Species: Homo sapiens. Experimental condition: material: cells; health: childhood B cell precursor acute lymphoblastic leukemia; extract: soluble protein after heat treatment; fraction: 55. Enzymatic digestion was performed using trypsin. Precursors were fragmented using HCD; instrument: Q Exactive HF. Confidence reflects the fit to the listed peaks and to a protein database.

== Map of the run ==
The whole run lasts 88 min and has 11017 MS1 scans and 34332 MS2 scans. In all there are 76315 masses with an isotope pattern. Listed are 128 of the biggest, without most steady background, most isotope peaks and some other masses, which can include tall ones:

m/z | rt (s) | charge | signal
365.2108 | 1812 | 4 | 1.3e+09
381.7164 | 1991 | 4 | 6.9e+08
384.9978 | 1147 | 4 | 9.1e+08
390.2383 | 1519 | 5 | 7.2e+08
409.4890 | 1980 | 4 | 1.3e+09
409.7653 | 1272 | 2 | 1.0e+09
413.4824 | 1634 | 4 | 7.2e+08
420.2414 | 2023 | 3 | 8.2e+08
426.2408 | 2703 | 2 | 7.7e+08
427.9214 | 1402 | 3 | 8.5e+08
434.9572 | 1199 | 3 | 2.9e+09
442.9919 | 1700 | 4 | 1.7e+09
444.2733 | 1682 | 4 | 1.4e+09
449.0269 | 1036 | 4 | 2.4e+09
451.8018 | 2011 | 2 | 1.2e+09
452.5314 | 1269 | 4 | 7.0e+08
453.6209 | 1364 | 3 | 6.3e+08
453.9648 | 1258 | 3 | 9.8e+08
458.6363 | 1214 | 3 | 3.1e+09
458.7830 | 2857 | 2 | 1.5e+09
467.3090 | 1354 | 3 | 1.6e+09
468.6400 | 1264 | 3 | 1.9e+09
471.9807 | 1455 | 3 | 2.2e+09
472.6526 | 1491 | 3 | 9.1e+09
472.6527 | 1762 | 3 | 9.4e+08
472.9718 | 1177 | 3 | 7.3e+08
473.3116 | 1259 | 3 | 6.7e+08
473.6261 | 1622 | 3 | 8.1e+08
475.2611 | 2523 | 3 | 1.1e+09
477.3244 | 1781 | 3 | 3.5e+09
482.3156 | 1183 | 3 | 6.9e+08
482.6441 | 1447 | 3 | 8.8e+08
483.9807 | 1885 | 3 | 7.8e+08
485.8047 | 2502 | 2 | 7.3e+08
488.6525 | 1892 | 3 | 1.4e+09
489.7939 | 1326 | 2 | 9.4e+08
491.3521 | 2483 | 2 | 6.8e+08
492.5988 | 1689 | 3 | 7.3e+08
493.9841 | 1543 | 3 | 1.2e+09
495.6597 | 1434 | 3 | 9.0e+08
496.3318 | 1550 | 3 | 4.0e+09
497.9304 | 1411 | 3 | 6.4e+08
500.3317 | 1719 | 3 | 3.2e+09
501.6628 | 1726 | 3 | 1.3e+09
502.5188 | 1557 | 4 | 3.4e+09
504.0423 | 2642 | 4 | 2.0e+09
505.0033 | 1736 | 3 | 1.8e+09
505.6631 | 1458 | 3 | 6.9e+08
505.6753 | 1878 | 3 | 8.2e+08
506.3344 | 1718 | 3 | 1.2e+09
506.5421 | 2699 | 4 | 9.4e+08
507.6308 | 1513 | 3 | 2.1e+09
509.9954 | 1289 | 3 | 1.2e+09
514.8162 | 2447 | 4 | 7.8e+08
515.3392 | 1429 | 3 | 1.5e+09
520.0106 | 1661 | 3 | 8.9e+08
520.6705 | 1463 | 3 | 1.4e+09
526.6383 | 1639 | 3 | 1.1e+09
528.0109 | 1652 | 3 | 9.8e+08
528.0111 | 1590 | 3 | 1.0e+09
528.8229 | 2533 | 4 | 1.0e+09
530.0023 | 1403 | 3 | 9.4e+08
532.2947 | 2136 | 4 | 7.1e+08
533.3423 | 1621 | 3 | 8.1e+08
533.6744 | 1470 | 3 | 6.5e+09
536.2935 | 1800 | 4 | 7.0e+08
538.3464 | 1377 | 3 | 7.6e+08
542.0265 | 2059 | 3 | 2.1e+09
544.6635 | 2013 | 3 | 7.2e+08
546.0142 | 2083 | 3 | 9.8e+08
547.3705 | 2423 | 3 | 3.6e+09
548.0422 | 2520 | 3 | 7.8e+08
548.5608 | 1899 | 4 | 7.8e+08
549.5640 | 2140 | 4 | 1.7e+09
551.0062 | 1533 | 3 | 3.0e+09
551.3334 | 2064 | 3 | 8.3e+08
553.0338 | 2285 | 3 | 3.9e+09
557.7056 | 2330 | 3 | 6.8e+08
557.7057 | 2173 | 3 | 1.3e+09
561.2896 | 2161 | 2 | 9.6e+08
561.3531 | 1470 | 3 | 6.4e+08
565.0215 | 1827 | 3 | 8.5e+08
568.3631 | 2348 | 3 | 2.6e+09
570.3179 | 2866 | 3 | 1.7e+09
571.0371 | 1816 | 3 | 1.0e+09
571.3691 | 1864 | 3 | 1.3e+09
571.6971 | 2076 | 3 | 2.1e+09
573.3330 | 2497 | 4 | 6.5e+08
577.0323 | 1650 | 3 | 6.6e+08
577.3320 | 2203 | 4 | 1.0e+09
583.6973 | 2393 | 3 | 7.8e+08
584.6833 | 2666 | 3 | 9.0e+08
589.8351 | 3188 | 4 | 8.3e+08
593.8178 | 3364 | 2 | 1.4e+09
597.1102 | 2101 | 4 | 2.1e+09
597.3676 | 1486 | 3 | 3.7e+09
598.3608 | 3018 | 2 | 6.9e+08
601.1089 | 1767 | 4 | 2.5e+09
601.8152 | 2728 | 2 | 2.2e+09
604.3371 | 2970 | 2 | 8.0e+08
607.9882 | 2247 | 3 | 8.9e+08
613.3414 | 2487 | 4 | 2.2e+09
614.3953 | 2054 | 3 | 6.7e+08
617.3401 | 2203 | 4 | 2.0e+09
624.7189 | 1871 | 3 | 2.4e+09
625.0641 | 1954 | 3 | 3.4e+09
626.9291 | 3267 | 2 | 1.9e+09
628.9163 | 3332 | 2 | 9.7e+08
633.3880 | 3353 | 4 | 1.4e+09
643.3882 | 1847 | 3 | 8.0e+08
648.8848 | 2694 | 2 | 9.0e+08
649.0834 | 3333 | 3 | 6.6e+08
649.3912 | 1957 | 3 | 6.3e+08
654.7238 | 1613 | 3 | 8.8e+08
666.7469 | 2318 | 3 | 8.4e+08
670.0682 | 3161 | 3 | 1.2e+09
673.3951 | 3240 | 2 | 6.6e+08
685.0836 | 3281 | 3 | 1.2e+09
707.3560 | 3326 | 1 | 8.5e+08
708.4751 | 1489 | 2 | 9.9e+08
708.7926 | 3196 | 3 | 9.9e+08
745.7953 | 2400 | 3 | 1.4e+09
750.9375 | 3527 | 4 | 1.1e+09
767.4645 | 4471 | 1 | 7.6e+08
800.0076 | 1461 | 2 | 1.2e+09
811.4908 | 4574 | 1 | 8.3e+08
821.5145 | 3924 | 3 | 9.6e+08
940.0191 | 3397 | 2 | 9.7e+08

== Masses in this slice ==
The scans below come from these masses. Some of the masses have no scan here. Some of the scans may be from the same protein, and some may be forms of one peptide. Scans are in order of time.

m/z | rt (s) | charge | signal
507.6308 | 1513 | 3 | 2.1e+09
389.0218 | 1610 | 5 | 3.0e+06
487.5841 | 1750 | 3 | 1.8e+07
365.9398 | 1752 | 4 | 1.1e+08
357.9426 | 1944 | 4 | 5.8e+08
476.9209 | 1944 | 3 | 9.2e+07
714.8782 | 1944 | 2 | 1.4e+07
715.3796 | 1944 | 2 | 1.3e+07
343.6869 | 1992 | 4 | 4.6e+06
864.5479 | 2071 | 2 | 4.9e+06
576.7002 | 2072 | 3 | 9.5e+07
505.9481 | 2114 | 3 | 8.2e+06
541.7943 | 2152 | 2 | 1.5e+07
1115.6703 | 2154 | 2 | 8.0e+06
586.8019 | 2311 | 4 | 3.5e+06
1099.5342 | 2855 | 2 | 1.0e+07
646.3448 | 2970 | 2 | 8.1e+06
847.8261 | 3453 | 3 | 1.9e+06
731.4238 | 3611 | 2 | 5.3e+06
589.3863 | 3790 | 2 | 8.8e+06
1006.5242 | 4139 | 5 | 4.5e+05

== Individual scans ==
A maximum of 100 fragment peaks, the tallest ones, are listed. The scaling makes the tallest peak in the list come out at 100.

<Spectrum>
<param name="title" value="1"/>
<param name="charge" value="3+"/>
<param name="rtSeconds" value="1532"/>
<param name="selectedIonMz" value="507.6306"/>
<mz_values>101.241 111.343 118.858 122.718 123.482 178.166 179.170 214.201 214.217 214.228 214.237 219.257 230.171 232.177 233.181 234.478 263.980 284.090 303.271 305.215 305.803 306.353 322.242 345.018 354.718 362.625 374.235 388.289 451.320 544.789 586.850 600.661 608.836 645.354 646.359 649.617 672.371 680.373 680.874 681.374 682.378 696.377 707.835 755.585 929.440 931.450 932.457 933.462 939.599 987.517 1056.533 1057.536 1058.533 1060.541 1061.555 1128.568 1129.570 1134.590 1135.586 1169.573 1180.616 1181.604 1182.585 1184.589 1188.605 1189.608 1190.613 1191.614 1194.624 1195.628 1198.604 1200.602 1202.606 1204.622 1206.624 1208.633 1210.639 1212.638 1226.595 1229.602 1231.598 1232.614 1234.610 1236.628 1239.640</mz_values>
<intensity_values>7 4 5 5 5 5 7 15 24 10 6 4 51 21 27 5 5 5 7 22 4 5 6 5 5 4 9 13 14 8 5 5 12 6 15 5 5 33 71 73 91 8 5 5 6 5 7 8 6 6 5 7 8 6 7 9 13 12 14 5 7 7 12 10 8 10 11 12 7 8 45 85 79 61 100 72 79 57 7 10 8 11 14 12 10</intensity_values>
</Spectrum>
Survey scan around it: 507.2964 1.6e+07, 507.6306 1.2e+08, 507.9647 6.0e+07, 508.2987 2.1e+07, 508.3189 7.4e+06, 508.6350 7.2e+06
Marked peaks: no assignments
Proposed peptide: no confident match

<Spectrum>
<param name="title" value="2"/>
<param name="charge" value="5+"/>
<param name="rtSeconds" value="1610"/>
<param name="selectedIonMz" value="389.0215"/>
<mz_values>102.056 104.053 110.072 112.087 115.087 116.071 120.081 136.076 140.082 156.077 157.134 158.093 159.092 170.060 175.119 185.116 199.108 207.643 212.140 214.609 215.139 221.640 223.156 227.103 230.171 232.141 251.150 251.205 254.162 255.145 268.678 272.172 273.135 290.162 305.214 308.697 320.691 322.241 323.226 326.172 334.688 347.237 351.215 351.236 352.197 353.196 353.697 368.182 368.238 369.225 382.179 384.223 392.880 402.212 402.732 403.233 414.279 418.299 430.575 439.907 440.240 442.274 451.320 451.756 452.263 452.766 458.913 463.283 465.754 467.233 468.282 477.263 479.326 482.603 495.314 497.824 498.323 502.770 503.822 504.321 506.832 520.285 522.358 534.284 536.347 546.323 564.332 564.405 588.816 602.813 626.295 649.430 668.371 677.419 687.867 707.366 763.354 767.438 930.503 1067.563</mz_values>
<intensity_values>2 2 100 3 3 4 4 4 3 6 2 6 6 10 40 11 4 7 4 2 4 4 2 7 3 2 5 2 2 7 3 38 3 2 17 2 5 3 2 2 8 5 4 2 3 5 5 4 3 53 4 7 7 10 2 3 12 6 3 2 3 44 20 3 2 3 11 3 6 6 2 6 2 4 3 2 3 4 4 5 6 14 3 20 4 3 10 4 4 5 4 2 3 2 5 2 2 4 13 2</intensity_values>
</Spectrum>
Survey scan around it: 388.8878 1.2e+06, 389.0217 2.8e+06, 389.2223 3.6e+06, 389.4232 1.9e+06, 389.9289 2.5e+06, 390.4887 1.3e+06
Marked peaks:
110.072  imm(H)
369.225  y3
442.274  b1
175.119  y1
272.172  y2
534.284  b6++
305.214  whole tag
930.503  b5
414.279  a1
185.116  y3++
458.913  b9+++
402.212  b7+++
334.688  b3++
384.223  b4++
255.145  y2-NH3
227.103  int PE
465.754  b5++
158.093  y1-NH3
687.867  b9++
251.150  int HL
602.813  b7++
351.215  y3-H2O
199.108  int PE-CO
767.438  b4
136.076  imm(Y)
221.640  b1++
626.295  int PEVYH
352.197  y3-NH3
112.087  imm(R-NH3)
668.371  b3
440.240  b8+++ isotope
763.354  int PEVYHH
326.172  int PEV
1067.563  b6
223.156  int HL-CO
254.162  y2-H2O
439.907  b8+++
102.056  imm(E)
Proposed peptide: (+304.21)-HPEVYHHLGVVPPR (0.99)
Protein: Nuclear valosin-containing protein-like (NVL, O15381)

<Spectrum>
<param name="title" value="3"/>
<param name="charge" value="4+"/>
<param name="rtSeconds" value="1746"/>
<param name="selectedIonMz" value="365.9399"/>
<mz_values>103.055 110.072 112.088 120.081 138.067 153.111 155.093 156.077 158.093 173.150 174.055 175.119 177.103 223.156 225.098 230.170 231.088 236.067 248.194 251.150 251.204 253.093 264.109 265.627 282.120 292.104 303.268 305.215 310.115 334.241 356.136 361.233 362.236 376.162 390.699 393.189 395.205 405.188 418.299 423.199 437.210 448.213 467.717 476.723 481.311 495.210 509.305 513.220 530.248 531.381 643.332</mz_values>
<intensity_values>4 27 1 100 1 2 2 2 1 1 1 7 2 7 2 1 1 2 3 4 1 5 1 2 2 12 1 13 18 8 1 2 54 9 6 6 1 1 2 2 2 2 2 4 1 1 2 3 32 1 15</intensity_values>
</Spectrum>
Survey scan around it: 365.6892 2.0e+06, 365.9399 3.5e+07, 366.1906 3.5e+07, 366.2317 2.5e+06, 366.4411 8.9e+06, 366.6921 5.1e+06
Marked peaks:
120.081  imm(F)
362.236  b1
530.248  y3
110.072  imm(H)
310.115  int GDH
643.332  y4
305.215  whole tag
376.162  y2-NH3
334.241  a1
175.119  y1
223.156  int HI-CO
390.699  y5++
393.189  y2
253.093  int DH
476.723  y7++
251.150  int HI
513.220  y3-NH3
423.199  int GDHI
509.305  b2
225.098  int DH-CO
467.717  y7-H2O++
448.213  y6++
265.627  y3++
112.088  imm(R-NH3)
356.136  int HW(+31.99)
158.093  y1-NH3
481.311  a2
Proposed peptide: (+304.21)-GFGDHIHW(+31.99)R (0.90)
Protein: Thioredoxin domain-containing protein 12 (TXNDC12, O95881)

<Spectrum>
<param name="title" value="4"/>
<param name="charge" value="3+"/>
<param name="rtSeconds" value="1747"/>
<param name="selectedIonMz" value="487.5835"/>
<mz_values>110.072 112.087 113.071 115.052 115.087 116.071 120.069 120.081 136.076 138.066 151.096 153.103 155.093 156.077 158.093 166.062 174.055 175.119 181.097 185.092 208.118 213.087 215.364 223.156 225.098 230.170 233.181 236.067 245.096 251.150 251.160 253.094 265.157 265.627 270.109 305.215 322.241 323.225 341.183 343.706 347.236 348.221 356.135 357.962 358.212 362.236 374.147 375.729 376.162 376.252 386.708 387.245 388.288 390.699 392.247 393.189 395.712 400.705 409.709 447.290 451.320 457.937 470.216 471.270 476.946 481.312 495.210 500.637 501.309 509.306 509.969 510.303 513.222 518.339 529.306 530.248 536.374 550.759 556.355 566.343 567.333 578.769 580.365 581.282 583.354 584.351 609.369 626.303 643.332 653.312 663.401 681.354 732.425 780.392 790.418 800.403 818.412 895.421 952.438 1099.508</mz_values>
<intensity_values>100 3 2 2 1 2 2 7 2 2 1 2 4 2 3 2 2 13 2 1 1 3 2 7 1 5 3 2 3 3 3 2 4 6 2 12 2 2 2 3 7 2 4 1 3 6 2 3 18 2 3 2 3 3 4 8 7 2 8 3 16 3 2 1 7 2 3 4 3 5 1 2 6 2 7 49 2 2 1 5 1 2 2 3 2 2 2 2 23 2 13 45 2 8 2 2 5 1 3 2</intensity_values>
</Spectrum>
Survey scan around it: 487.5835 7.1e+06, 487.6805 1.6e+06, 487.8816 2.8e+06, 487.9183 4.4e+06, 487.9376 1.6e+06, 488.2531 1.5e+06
The same neutral mass as scan 3, in a different charge state and at about the same time. Shared peaks include that scan's b1, b2, y1, y2, y3, y3++, y4 and y5++.
Marked peaks:
110.072  imm(H)
530.248  y3
681.354  b4
643.332  y4
376.162  y2-NH3
175.119  y1
305.215  whole tag
393.189  y2
409.709  b5++
780.392  y5
223.156  int HI-CO
120.081  imm(F)
362.236  b1
513.222  y3-NH3
265.627  y3++
509.306  b2
818.412  b5
356.135  int HW(+31.99)
158.093  y1-NH3
952.438  y7
251.150  int HI
390.699  y5++
112.087  imm(R-NH3)
790.418  a5
800.403  b5-H2O
626.303  y4-NH3
253.094  int DH
400.705  b5-H2O++
481.312  a2
1099.508  y8
895.421  y6
225.098  int DH-CO
Proposed peptide: (+304.21)-GFGDHIHW(+31.99)R (0.90)
Protein: Thioredoxin domain-containing protein 12 (TXNDC12, O95881)

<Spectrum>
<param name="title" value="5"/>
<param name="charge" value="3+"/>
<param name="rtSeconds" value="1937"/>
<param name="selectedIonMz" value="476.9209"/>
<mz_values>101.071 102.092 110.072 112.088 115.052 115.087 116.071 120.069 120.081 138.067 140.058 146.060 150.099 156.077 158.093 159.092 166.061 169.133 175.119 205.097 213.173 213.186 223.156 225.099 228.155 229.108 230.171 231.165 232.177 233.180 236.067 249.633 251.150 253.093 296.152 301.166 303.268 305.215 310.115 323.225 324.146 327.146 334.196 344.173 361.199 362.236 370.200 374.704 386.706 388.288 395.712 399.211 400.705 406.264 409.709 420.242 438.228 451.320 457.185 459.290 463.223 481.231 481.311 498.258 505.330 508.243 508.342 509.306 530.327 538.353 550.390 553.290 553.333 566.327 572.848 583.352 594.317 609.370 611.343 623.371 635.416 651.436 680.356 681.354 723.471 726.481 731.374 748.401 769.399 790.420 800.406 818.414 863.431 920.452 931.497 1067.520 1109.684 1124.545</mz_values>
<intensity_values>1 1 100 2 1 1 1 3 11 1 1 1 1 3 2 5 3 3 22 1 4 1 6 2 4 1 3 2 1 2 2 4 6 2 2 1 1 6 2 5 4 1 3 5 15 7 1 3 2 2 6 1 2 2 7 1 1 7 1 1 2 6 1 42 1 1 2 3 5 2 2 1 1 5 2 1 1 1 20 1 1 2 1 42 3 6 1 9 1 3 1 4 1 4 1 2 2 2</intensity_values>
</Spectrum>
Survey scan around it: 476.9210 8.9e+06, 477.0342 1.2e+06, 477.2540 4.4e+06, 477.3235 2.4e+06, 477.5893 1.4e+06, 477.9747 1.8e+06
Relative to scan 4, the neutral mass is about 31.99 Da lighter. Shared peaks include scan 4's b1, b2, b4, b5, b5++ and y1. Moved by the same mass, divided by the ion's charge: scan 4's y2 to 361.199, y3 to 498.258, y3++ to 249.633, y4 to 611.343, y5 to 748.401.
Marked peaks:
110.072  imm(H)
681.354  b4
498.258  y3
175.119  y1
611.343  y4
361.199  y2
120.081  imm(F)
748.401  y5
409.709  b5++
362.236  b1
305.215  whole tag
251.150  int HI
223.156  int HI-CO
481.231  y3-NH3
159.092  imm(W)
344.173  y2-NH3
566.327  b3
324.146  int HW
249.633  y3++
818.414  b5
920.452  y7
509.306  b2
374.704  y5++
790.420  a5
225.099  int DH-CO
158.093  y1-NH3
296.152  int HW-CO
112.088  imm(R-NH3)
253.093  int DH
310.115  int GDH
1067.520  y8
400.705  b5-H2O++
481.311  a2
594.317  y4-NH3
800.406  b5-H2O
731.374  y5-NH3
863.431  y6
931.497  b6
205.097  int FG
457.185  int FGDH
Proposed peptide: (+304.21)-GFGDHIHWR (0.99)
Protein: Thioredoxin domain-containing protein 12 (TXNDC12, O95881)

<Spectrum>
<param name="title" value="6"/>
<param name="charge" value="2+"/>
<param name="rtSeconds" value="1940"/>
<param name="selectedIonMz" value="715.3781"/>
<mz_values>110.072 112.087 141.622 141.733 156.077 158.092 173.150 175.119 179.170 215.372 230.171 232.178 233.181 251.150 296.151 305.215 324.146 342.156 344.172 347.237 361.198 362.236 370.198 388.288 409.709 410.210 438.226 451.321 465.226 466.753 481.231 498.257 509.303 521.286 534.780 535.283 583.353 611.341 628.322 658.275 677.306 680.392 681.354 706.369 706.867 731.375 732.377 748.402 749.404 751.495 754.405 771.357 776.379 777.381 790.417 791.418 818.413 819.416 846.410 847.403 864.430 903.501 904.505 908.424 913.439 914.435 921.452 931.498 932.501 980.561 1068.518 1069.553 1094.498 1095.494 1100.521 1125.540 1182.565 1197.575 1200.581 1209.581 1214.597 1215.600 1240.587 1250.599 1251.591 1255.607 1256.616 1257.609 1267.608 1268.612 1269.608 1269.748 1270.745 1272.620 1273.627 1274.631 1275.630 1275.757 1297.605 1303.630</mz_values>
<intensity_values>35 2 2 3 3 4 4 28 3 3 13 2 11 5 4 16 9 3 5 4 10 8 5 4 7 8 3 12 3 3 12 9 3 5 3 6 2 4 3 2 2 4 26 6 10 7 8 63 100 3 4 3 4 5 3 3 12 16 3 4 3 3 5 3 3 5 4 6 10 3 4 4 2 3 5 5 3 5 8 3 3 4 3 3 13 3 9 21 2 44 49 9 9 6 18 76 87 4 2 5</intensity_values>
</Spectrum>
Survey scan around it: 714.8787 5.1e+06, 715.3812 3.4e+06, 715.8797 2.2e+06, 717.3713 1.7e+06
Marked peaks:
749.404  y5 isotope
748.402  y5
110.072  imm(H)
175.119  y1
681.354  b4
305.215  whole tag
819.416  b5 isotope
818.413  b5
481.231  y3-NH3
361.198  y2
706.867  precursor-NH3++ isotope
932.501  b6 isotope
498.257  y3
410.210  b5++ isotope
362.236  b1
732.377  y5-NH3 isotope
409.709  b5++
731.375  y5-NH3
706.369  precursor-NH3++
535.283  b7++ isotope
931.498  b6
344.172  y2-NH3
904.505  a6 isotope
158.092  y1-NH3
611.341  y4
791.418  a5 isotope
534.780  b7++
790.417  a5
509.303  b2
903.501  a6
112.087  imm(R-NH3)
Proposed peptide: (+304.21)-GFGDHIHWR selected as M+1 (0.99)
Protein: Thioredoxin domain-containing protein 12 (TXNDC12, O95881)

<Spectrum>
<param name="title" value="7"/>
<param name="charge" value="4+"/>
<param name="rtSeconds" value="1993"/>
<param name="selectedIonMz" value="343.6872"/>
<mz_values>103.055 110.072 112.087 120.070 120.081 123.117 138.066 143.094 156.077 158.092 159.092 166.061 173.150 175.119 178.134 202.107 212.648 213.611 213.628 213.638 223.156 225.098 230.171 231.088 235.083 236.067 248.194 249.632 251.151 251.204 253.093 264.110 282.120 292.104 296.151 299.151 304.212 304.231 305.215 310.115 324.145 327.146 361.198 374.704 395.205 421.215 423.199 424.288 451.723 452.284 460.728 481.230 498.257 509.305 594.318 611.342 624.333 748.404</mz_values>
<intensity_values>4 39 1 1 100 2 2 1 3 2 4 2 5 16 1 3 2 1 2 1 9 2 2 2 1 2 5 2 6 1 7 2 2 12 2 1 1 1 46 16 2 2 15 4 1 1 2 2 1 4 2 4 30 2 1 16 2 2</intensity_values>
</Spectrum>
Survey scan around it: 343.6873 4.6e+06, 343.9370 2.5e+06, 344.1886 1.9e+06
Against scan 5, the neutral mass is about 57.02 Da lighter. The peaks in common include that scan's y1, y2, y3, y3++, y4, y5 and y5++. Moved by the same mass: scan 5's b2 to 452.284 (b1 here), b3 to 509.305 (b2 here), b4 to 624.333 (b3 here).
Marked peaks:
120.081  imm(F)
305.215  whole tag
110.072  imm(H)
498.257  y3
175.119  y1
310.115  int GDH
611.342  y4
361.198  y2
223.156  int HI-CO
253.093  int DH
251.151  int HI
374.704  y5++
452.284  b1
159.092  imm(W)
481.230  y3-NH3
324.145  int HW
624.333  b3
460.728  y7++
158.092  y1-NH3
424.288  a1
423.199  int GDHI
225.098  int DH-CO
296.151  int HW-CO
249.632  y3++
748.404  y5
509.305  b2
112.087  imm(R-NH3)
451.723  y7-H2O++
594.318  y4-NH3
Proposed peptide: (+304.21)-FGDHIHWR (0.99)
Protein: Thioredoxin domain-containing protein 12 (TXNDC12, O95881)

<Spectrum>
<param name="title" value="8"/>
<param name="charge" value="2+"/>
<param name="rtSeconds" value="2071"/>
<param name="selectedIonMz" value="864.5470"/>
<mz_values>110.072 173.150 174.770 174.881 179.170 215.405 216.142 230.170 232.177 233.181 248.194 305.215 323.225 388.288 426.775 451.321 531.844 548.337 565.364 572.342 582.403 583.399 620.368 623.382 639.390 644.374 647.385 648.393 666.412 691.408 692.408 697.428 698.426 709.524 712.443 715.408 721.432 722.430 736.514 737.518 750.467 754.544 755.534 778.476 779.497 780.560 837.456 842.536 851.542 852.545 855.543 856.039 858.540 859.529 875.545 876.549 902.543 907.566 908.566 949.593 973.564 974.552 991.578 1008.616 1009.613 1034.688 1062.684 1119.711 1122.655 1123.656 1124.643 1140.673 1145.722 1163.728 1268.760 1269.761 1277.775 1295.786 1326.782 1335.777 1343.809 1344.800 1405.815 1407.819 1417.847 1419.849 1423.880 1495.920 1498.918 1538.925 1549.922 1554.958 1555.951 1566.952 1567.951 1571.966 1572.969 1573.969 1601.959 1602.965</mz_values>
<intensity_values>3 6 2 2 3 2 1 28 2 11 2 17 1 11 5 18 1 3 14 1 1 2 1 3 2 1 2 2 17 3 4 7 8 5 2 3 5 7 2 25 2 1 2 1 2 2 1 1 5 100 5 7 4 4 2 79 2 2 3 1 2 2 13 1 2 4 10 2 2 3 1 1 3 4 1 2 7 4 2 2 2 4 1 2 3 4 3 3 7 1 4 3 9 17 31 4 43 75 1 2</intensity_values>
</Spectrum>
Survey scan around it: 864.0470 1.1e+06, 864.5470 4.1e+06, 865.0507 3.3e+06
Marked peaks:
852.545  b2
876.549  y5
737.518  b1
451.321  y1
305.215  whole tag
666.412  y3
565.364  y2
991.578  y6
1062.684  b4
1277.775  b6
856.039  precursor-NH3++
709.524  a1
855.543  precursor-H2O++
859.529  y5-NH3
858.540  y5-H2O
1034.688  a4
1163.728  b5
1145.722  b5-H2O
548.337  y2-NH3
779.497  y4
973.564  y6-H2O
639.390  b6++
974.552  y6-NH3
949.593  b3
531.844  b4++
Proposed peptide: (+304.21)-K(+304.21)DPLTNK(+304.21) (0.99)
Protein: SH3 domain-containing kinase-binding protein 1 (SH3KBP1, Q96B97)

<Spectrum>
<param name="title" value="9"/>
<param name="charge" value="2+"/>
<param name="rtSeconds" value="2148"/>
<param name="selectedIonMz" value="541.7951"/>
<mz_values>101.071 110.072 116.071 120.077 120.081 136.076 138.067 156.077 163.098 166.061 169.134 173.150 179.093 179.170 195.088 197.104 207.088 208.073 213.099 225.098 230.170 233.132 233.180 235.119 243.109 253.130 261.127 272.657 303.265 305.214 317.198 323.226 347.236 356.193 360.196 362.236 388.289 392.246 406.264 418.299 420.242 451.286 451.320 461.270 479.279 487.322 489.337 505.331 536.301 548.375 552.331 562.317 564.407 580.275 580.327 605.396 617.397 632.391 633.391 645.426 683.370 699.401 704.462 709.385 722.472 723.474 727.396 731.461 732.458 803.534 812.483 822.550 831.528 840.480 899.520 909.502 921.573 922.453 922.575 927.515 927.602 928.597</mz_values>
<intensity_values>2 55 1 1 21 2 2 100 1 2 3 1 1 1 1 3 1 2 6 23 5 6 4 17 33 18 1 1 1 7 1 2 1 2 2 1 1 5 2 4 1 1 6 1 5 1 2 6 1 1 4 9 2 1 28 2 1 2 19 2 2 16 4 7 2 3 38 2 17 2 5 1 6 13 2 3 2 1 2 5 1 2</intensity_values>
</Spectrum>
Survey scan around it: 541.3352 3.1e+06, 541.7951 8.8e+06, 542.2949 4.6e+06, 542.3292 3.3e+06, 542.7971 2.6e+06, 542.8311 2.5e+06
Marked peaks:
156.077  y1
110.072  imm(H)
727.396  b4
243.109  y2
580.327  b3
225.098  y2-H2O
120.081  imm(F)
699.401  a4
840.480  b5
562.317  b3-H2O
305.214  whole tag
709.385  b4-H2O
927.515  b6
392.246  b1
479.279  b2
812.483  a5
552.331  a3
909.502  b6-H2O
356.193  y3
899.520  a6
138.067  y1-H2O
451.286  a2
461.270  b2-H2O
Proposed peptide: (+304.21)-SSTFLSH (0.98)
Protein: Nucleoporin Nup43 (NUP43, Q8NFH3)

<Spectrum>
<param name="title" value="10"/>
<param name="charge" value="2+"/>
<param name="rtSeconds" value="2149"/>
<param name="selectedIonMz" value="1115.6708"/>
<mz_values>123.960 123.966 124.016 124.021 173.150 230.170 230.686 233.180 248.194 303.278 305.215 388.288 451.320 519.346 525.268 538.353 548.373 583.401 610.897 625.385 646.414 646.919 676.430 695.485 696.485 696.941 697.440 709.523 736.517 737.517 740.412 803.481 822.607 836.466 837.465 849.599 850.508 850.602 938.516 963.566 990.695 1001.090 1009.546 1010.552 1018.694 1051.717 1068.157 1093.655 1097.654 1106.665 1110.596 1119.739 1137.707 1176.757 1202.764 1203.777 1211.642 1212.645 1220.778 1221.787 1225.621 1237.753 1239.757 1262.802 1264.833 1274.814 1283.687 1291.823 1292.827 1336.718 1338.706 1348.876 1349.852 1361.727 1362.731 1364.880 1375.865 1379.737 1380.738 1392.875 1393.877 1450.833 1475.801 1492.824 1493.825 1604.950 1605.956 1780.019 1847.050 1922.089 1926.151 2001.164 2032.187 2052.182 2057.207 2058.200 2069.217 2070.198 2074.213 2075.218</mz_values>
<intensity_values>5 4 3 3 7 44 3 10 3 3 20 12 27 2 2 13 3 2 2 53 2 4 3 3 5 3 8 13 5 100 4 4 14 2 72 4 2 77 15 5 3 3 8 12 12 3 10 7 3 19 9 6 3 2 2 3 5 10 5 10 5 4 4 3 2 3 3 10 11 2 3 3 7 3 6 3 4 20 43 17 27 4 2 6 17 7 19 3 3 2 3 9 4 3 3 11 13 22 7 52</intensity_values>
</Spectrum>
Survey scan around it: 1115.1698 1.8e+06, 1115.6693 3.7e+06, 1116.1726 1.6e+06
Marked peaks:
737.517  b1
850.602  b2
837.465  y5
625.385  y3
1380.738  y11 isotope
451.320  y1
1393.877  b8 isotope
305.215  whole tag
1379.737  y11
1605.956  b10 isotope
1106.665  precursor-NH3++
1493.825  y12 isotope
1392.875  b8
938.516  y6
822.607  a2
538.353  y2
709.523  a1
1018.694  b4
1010.552  y7 isotope
1292.827  b7 isotope
1291.823  b7
1221.787  b6 isotope
1212.645  y9 isotope
1110.596  y8
697.440  b8++ isotope
1009.546  y7
1604.950  b10
1119.739  b5
1362.731  y11-H2O isotope
1492.824  y12
1220.778  b6
1211.642  y9
646.919  b7++ isotope
740.412  y4
696.941  b8++
1364.880  a8
990.695  a4
1361.727  y11-H2O
1475.801  y12-NH3
646.414  b7++
610.897  b6++
Proposed peptide: (+304.21)-K(+304.21)LPATTATPDSSK(+304.21) selected as M+1 (0.99)
Protein: SH3 domain-containing kinase-binding protein 1 (SH3KBP1, Q96B97)

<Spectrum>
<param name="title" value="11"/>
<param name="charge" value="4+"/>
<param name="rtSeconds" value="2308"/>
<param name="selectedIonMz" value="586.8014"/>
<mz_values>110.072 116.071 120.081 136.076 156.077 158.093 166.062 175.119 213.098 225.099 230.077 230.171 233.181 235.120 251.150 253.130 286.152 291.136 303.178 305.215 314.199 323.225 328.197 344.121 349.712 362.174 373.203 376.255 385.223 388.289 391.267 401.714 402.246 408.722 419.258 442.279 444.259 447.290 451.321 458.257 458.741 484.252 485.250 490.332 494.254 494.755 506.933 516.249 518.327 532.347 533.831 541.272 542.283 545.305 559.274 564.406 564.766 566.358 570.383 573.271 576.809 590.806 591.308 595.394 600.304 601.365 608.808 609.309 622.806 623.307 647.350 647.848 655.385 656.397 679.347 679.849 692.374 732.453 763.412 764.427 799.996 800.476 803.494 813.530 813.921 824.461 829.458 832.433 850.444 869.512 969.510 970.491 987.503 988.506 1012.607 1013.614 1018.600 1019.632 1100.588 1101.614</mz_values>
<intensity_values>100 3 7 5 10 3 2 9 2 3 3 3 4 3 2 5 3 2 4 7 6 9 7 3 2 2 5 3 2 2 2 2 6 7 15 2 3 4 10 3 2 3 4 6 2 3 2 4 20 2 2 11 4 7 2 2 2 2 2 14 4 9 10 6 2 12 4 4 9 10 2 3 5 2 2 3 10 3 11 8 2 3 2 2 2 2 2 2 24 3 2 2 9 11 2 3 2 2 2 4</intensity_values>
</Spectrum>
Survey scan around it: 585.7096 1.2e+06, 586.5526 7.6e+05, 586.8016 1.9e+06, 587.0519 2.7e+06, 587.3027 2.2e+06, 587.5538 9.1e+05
Marked peaks:
110.072  imm(H)
850.444  y8
518.327  b2
419.258  b1
573.271  b7++
763.412  y7
623.307  b8++ isotope
692.374  y6
175.119  y1
987.503  y9
622.806  b8++
545.305  y5
305.215  whole tag
120.081  imm(F)
328.197  b3++
490.332  a2
402.246  y4
655.385  b3
373.203  y7-H2O++
303.178  y3
485.250  y9-H2O++
516.249  b6++
542.283  y10-NH3++
225.099  int HS
679.849  b9++ isotope
158.093  y1-NH3
230.077  int ND
286.152  y3-NH3
344.121  int NDN
679.347  b9++
1100.588  y10
494.254  y9++
251.150  int LH
401.714  b4++
832.433  y8-H2O
362.174  int AFE(+14.02)
291.136  int FE(+14.02)
385.223  y4-NH3
391.267  a1
Proposed peptide: (+304.21)-NVHM(+15.99)NDNVLHSAFE(+14.02)VGAR (0.90)
Protein: GDP-L-fucose synthase (GFUS, Q13630)

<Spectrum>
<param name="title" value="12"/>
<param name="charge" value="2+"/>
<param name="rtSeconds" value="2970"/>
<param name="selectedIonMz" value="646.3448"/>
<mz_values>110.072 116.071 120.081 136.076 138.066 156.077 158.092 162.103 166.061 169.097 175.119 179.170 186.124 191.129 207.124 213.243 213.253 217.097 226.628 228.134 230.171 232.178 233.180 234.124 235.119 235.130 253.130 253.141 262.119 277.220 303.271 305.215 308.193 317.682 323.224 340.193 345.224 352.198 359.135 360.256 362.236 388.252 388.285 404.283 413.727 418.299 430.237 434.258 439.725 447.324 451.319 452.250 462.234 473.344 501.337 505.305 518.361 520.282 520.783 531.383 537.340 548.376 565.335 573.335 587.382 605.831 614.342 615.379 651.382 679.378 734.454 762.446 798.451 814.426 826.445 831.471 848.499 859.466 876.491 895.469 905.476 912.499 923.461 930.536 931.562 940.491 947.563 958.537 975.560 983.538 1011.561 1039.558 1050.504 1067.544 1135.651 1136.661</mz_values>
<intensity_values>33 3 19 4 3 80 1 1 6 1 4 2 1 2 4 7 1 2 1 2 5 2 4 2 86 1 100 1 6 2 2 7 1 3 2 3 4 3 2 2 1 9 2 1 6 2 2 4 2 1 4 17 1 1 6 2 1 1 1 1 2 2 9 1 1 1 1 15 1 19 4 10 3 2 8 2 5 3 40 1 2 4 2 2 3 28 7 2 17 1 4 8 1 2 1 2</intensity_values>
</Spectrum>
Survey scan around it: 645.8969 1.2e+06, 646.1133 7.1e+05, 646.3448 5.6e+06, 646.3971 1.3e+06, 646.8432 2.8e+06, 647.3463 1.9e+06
Marked peaks: no assignments
Proposed peptide: not identified

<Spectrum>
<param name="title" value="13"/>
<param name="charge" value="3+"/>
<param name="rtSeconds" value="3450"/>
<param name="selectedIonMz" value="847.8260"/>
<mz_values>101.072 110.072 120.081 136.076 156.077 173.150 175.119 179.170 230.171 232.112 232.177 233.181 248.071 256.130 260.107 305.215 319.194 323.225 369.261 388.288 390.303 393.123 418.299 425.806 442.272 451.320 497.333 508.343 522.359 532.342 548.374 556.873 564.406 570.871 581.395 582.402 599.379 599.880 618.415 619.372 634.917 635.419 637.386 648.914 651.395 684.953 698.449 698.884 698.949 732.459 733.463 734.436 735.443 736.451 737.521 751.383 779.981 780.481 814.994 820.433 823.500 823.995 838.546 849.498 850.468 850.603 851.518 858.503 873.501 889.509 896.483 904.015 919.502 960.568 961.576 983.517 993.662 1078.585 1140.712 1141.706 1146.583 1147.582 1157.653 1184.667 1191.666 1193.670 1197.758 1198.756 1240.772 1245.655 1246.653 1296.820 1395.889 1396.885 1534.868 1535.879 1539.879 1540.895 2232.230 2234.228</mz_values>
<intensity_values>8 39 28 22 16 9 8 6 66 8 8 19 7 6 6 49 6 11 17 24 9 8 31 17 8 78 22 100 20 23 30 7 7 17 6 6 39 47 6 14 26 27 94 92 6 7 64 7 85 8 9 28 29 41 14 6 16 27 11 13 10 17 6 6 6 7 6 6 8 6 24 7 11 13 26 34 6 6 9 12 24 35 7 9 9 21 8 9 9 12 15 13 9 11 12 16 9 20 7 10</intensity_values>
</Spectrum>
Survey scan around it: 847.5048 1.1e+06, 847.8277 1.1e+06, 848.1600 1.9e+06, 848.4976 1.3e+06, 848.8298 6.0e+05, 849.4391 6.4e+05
Marked peaks:
508.343  y2
637.386  y3
648.914  b6++
698.949  b7++ isotope
451.320  y1
698.449  b7++
305.215  whole tag
599.880  b5++ isotope
736.451  y4
599.379  b5++
1147.582  y7 isotope
983.517  y6
120.081  imm(F)
780.481  b8++ isotope
1146.583  y7
896.483  y5
136.076  imm(Y)
497.333  b3++
369.261  b1++
570.871  b4++
425.806  b2++
823.995  b9++ isotope
779.981  b8++
1246.653  y8 isotope
619.372  y3-H2O
737.521  b1
1296.820  b6
1245.655  y8
1396.885  b7 isotope
823.500  b9++
1395.889  b7
1198.756  b5 isotope
1197.758  b5
232.112  int C(+57.02)V-CO
248.071  int SC(+57.02)
850.603  b2
993.662  b3
319.194  y3++
260.107  int C(+57.02)V
Proposed peptide: (+304.21)-K(+304.21)IE(+14.02)FGVVYSC(+57.02)VEGK(+304.21) (0.90)
Protein: Inositol monophosphatase 1 (IMPA1, P29218)

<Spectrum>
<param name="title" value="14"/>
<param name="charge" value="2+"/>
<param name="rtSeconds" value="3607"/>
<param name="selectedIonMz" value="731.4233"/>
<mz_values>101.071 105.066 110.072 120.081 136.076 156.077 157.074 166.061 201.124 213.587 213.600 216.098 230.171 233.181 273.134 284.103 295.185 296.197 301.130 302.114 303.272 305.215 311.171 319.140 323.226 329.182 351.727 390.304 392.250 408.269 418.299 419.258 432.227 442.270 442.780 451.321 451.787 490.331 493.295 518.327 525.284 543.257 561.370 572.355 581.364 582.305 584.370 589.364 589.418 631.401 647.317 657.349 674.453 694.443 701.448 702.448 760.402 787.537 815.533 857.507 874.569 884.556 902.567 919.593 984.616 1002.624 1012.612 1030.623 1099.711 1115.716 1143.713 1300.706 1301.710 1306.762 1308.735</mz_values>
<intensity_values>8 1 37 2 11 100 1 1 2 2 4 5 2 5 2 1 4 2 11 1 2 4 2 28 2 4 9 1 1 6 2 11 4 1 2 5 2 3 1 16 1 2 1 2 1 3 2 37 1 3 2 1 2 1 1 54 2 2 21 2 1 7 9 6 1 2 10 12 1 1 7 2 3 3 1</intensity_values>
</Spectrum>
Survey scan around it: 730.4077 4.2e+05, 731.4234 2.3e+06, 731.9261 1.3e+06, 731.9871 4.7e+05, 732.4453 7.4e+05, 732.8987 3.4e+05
Marked peaks:
156.077  y1
702.448  b4
589.364  b3
110.072  imm(H)
319.140  y2
815.533  b5
518.327  b2
1030.623  b7
301.130  y2-H2O
419.258  b1
136.076  imm(Y)
1012.612  b7-H2O
902.567  b6
101.071  imm(Q)
1143.713  b8
884.556  b6-H2O
216.098  int SQ
329.182  int LSQ
305.215  whole tag
432.227  y3
1306.762  b9
490.331  a2
674.453  a4
543.257  y4-NH3
787.537  a5
201.124  int LS
647.317  y5
1002.624  a7
311.171  int LSQ-H2O
760.402  y6
1115.716  a8
561.370  a3
874.569  a6
442.270  int LLSQ
Proposed peptide: (+304.21)-NVALLSQLYH (0.99)
Protein: ELAV-like protein 1 (ELAVL1, Q15717)

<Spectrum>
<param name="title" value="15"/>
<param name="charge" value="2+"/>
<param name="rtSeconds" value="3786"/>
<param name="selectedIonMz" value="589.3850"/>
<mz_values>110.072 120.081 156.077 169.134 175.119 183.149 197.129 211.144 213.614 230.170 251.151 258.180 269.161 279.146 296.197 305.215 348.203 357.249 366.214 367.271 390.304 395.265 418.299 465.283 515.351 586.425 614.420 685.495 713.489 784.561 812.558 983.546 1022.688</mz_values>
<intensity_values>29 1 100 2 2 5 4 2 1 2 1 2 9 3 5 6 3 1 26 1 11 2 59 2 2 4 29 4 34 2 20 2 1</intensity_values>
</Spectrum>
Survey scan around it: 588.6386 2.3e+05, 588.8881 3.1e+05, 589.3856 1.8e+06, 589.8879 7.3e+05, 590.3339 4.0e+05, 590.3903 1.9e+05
Marked peaks:
156.077  y1
418.299  b1
713.489  b4
110.072  imm(H)
614.420  b3
366.214  y3
812.558  b5
390.304  a1
269.161  y2
305.215  whole tag
296.197  int PVV
183.149  int PL-CO
586.425  a3
197.129  int PV
685.495  a4
348.203  y3-H2O
465.283  y4
515.351  b2
211.144  int PL
784.561  a5
395.265  int PVVV
169.134  int PV-CO
251.151  y2-H2O
1022.688  b7
Proposed peptide: (+304.21)-LPVVVPLH (0.99)
Protein: ATP-dependent clpX-like chaperone, mitochondrial (CLPX, O76031)

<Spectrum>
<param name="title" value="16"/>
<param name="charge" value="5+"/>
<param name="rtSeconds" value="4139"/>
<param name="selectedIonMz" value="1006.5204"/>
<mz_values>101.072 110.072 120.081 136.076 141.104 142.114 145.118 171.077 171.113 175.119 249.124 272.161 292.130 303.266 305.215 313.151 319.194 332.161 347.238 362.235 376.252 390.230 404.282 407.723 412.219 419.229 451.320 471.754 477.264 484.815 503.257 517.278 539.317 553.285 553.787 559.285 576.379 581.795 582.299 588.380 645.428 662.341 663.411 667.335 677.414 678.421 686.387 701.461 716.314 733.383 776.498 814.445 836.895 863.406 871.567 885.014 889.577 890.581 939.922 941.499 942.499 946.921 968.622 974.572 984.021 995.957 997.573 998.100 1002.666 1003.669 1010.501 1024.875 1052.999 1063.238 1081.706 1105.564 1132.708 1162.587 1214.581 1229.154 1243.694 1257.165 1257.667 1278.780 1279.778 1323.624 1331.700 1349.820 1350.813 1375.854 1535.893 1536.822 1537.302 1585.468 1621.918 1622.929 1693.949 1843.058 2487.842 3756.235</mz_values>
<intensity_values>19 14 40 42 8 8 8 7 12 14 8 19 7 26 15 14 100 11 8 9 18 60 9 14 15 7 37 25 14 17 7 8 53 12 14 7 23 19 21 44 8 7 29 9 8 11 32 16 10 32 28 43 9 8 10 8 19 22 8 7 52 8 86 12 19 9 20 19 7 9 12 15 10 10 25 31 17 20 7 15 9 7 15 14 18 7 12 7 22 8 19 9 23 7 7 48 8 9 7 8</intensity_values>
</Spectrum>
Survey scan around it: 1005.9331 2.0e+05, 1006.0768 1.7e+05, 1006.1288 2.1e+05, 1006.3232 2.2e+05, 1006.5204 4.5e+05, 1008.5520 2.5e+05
Marked peaks:
968.622  y6
539.317  b2
942.499  b5
588.380  y2
814.445  b4
136.076  imm(Y)
120.081  imm(F)
451.320  y1
686.387  b3
1105.564  b6
1081.706  y7
997.573  y15++
1162.587  b7
101.072  imm(Q)
272.161  int TAV
376.252  b1
484.815  y6++
701.461  y3
305.215  whole tag
1257.667  y20++
412.219  int PTNV
1024.875  y25+++
1229.154  y19++
313.151  int PTN
110.072  imm(H)
871.567  y5
1536.822  y25++
559.285  int PTNVF
419.229  int FTAV
Proposed peptide: (+304.21)-AYFQQYGC(+57.02)TFTAVIPTNVFGPHDNFN(+0.98)IEDGHVLPGLIHK(+304.21) selected as M+2 (0.40) or (+304.21)-AYFQQYGC(+57.02)TFTAVIPTNVFGPHDN(+0.98)FNIEDGHVLPGLIHK(+304.21) selected as M+2 (0.20) or (+304.21)-AYFQQYGC(+57.02)TFTAVIPTN(+0.98)VFGPHDNFNIEDGHVLPGLIHK(+304.21) selected as M+2 (0.15) or (+304.21)-AYFQQYGC(+57.02)TFTAVIPTNVFGPHDNFNIEDGHVLPGLIHK(+304.21) selected as M+3 (0.10)
The extra dalton could be deamidation or an isotope peak.
Protein: GDP-L-fucose synthase (GFUS, Q13630)

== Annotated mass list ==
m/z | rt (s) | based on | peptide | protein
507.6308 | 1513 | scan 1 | unknown | -
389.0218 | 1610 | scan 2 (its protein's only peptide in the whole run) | (+304.21)-HPEVYHHLGVVPPR | NVL (rests on one peptide)
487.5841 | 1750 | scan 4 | (+304.21)-GFGDHIHW(+31.99)R | TXNDC12
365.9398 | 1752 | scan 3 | (+304.21)-GFGDHIHW(+31.99)R | TXNDC12
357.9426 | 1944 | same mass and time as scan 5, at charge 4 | (+304.21)-GFGDHIHWR | TXNDC12
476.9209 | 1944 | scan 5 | (+304.21)-GFGDHIHWR | TXNDC12
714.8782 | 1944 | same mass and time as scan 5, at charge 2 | (+304.21)-GFGDHIHWR | TXNDC12
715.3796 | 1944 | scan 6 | (+304.21)-GFGDHIHWR selected as M+1 | TXNDC12
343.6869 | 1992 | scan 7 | (+304.21)-FGDHIHWR | TXNDC12
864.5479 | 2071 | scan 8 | (+304.21)-K(+304.21)DPLTNK(+304.21) | SH3KBP1
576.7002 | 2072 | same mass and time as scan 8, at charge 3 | (+304.21)-K(+304.21)DPLTNK(+304.21) | SH3KBP1
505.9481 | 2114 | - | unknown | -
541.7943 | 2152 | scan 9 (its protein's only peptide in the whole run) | (+304.21)-SSTFLSH | NUP43 (rests on one peptide)
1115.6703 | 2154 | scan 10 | (+304.21)-K(+304.21)LPATTATPDSSK(+304.21) selected as M+1 | SH3KBP1
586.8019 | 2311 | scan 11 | (+304.21)-NVHM(+15.99)NDNVLHSAFE(+14.02)VGAR | GFUS
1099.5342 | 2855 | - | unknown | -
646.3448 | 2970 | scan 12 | unknown | -
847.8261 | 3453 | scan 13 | (+304.21)-K(+304.21)IE(+14.02)FGVVYSC(+57.02)VEGK(+304.21) | IMPA1
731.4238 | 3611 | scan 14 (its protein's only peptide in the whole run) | (+304.21)-NVALLSQLYH | ELAVL1 (rests on one peptide)
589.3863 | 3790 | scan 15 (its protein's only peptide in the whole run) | (+304.21)-LPVVVPLH | CLPX (rests on one peptide)
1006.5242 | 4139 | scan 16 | (+304.21)-AYFQQYGC(+57.02)TFTAVIPTNVFGPHDNFN(+0.98)IEDGHVLPGLIHK(+304.21) selected as M+2 (uncertain) | GFUS

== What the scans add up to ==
- Scans 3, 4, 5, 6 and 7: 2 peptides of Thioredoxin domain-containing protein 12 (TXNDC12, O95881). These scans cover residues 33-41 of its 172 residues.
- Scans 8 and 10: 2 peptides of SH3 domain-containing kinase-binding protein 1 (SH3KBP1, Q96B97). These scans cover residues 62-68 and 247-259 of its 665 residues.
- Scans 11 and 16: 2 peptides of GDP-L-fucose synthase (GFUS, Q13630). These scans cover residues 90-107 and 156-194 of its 321 residues.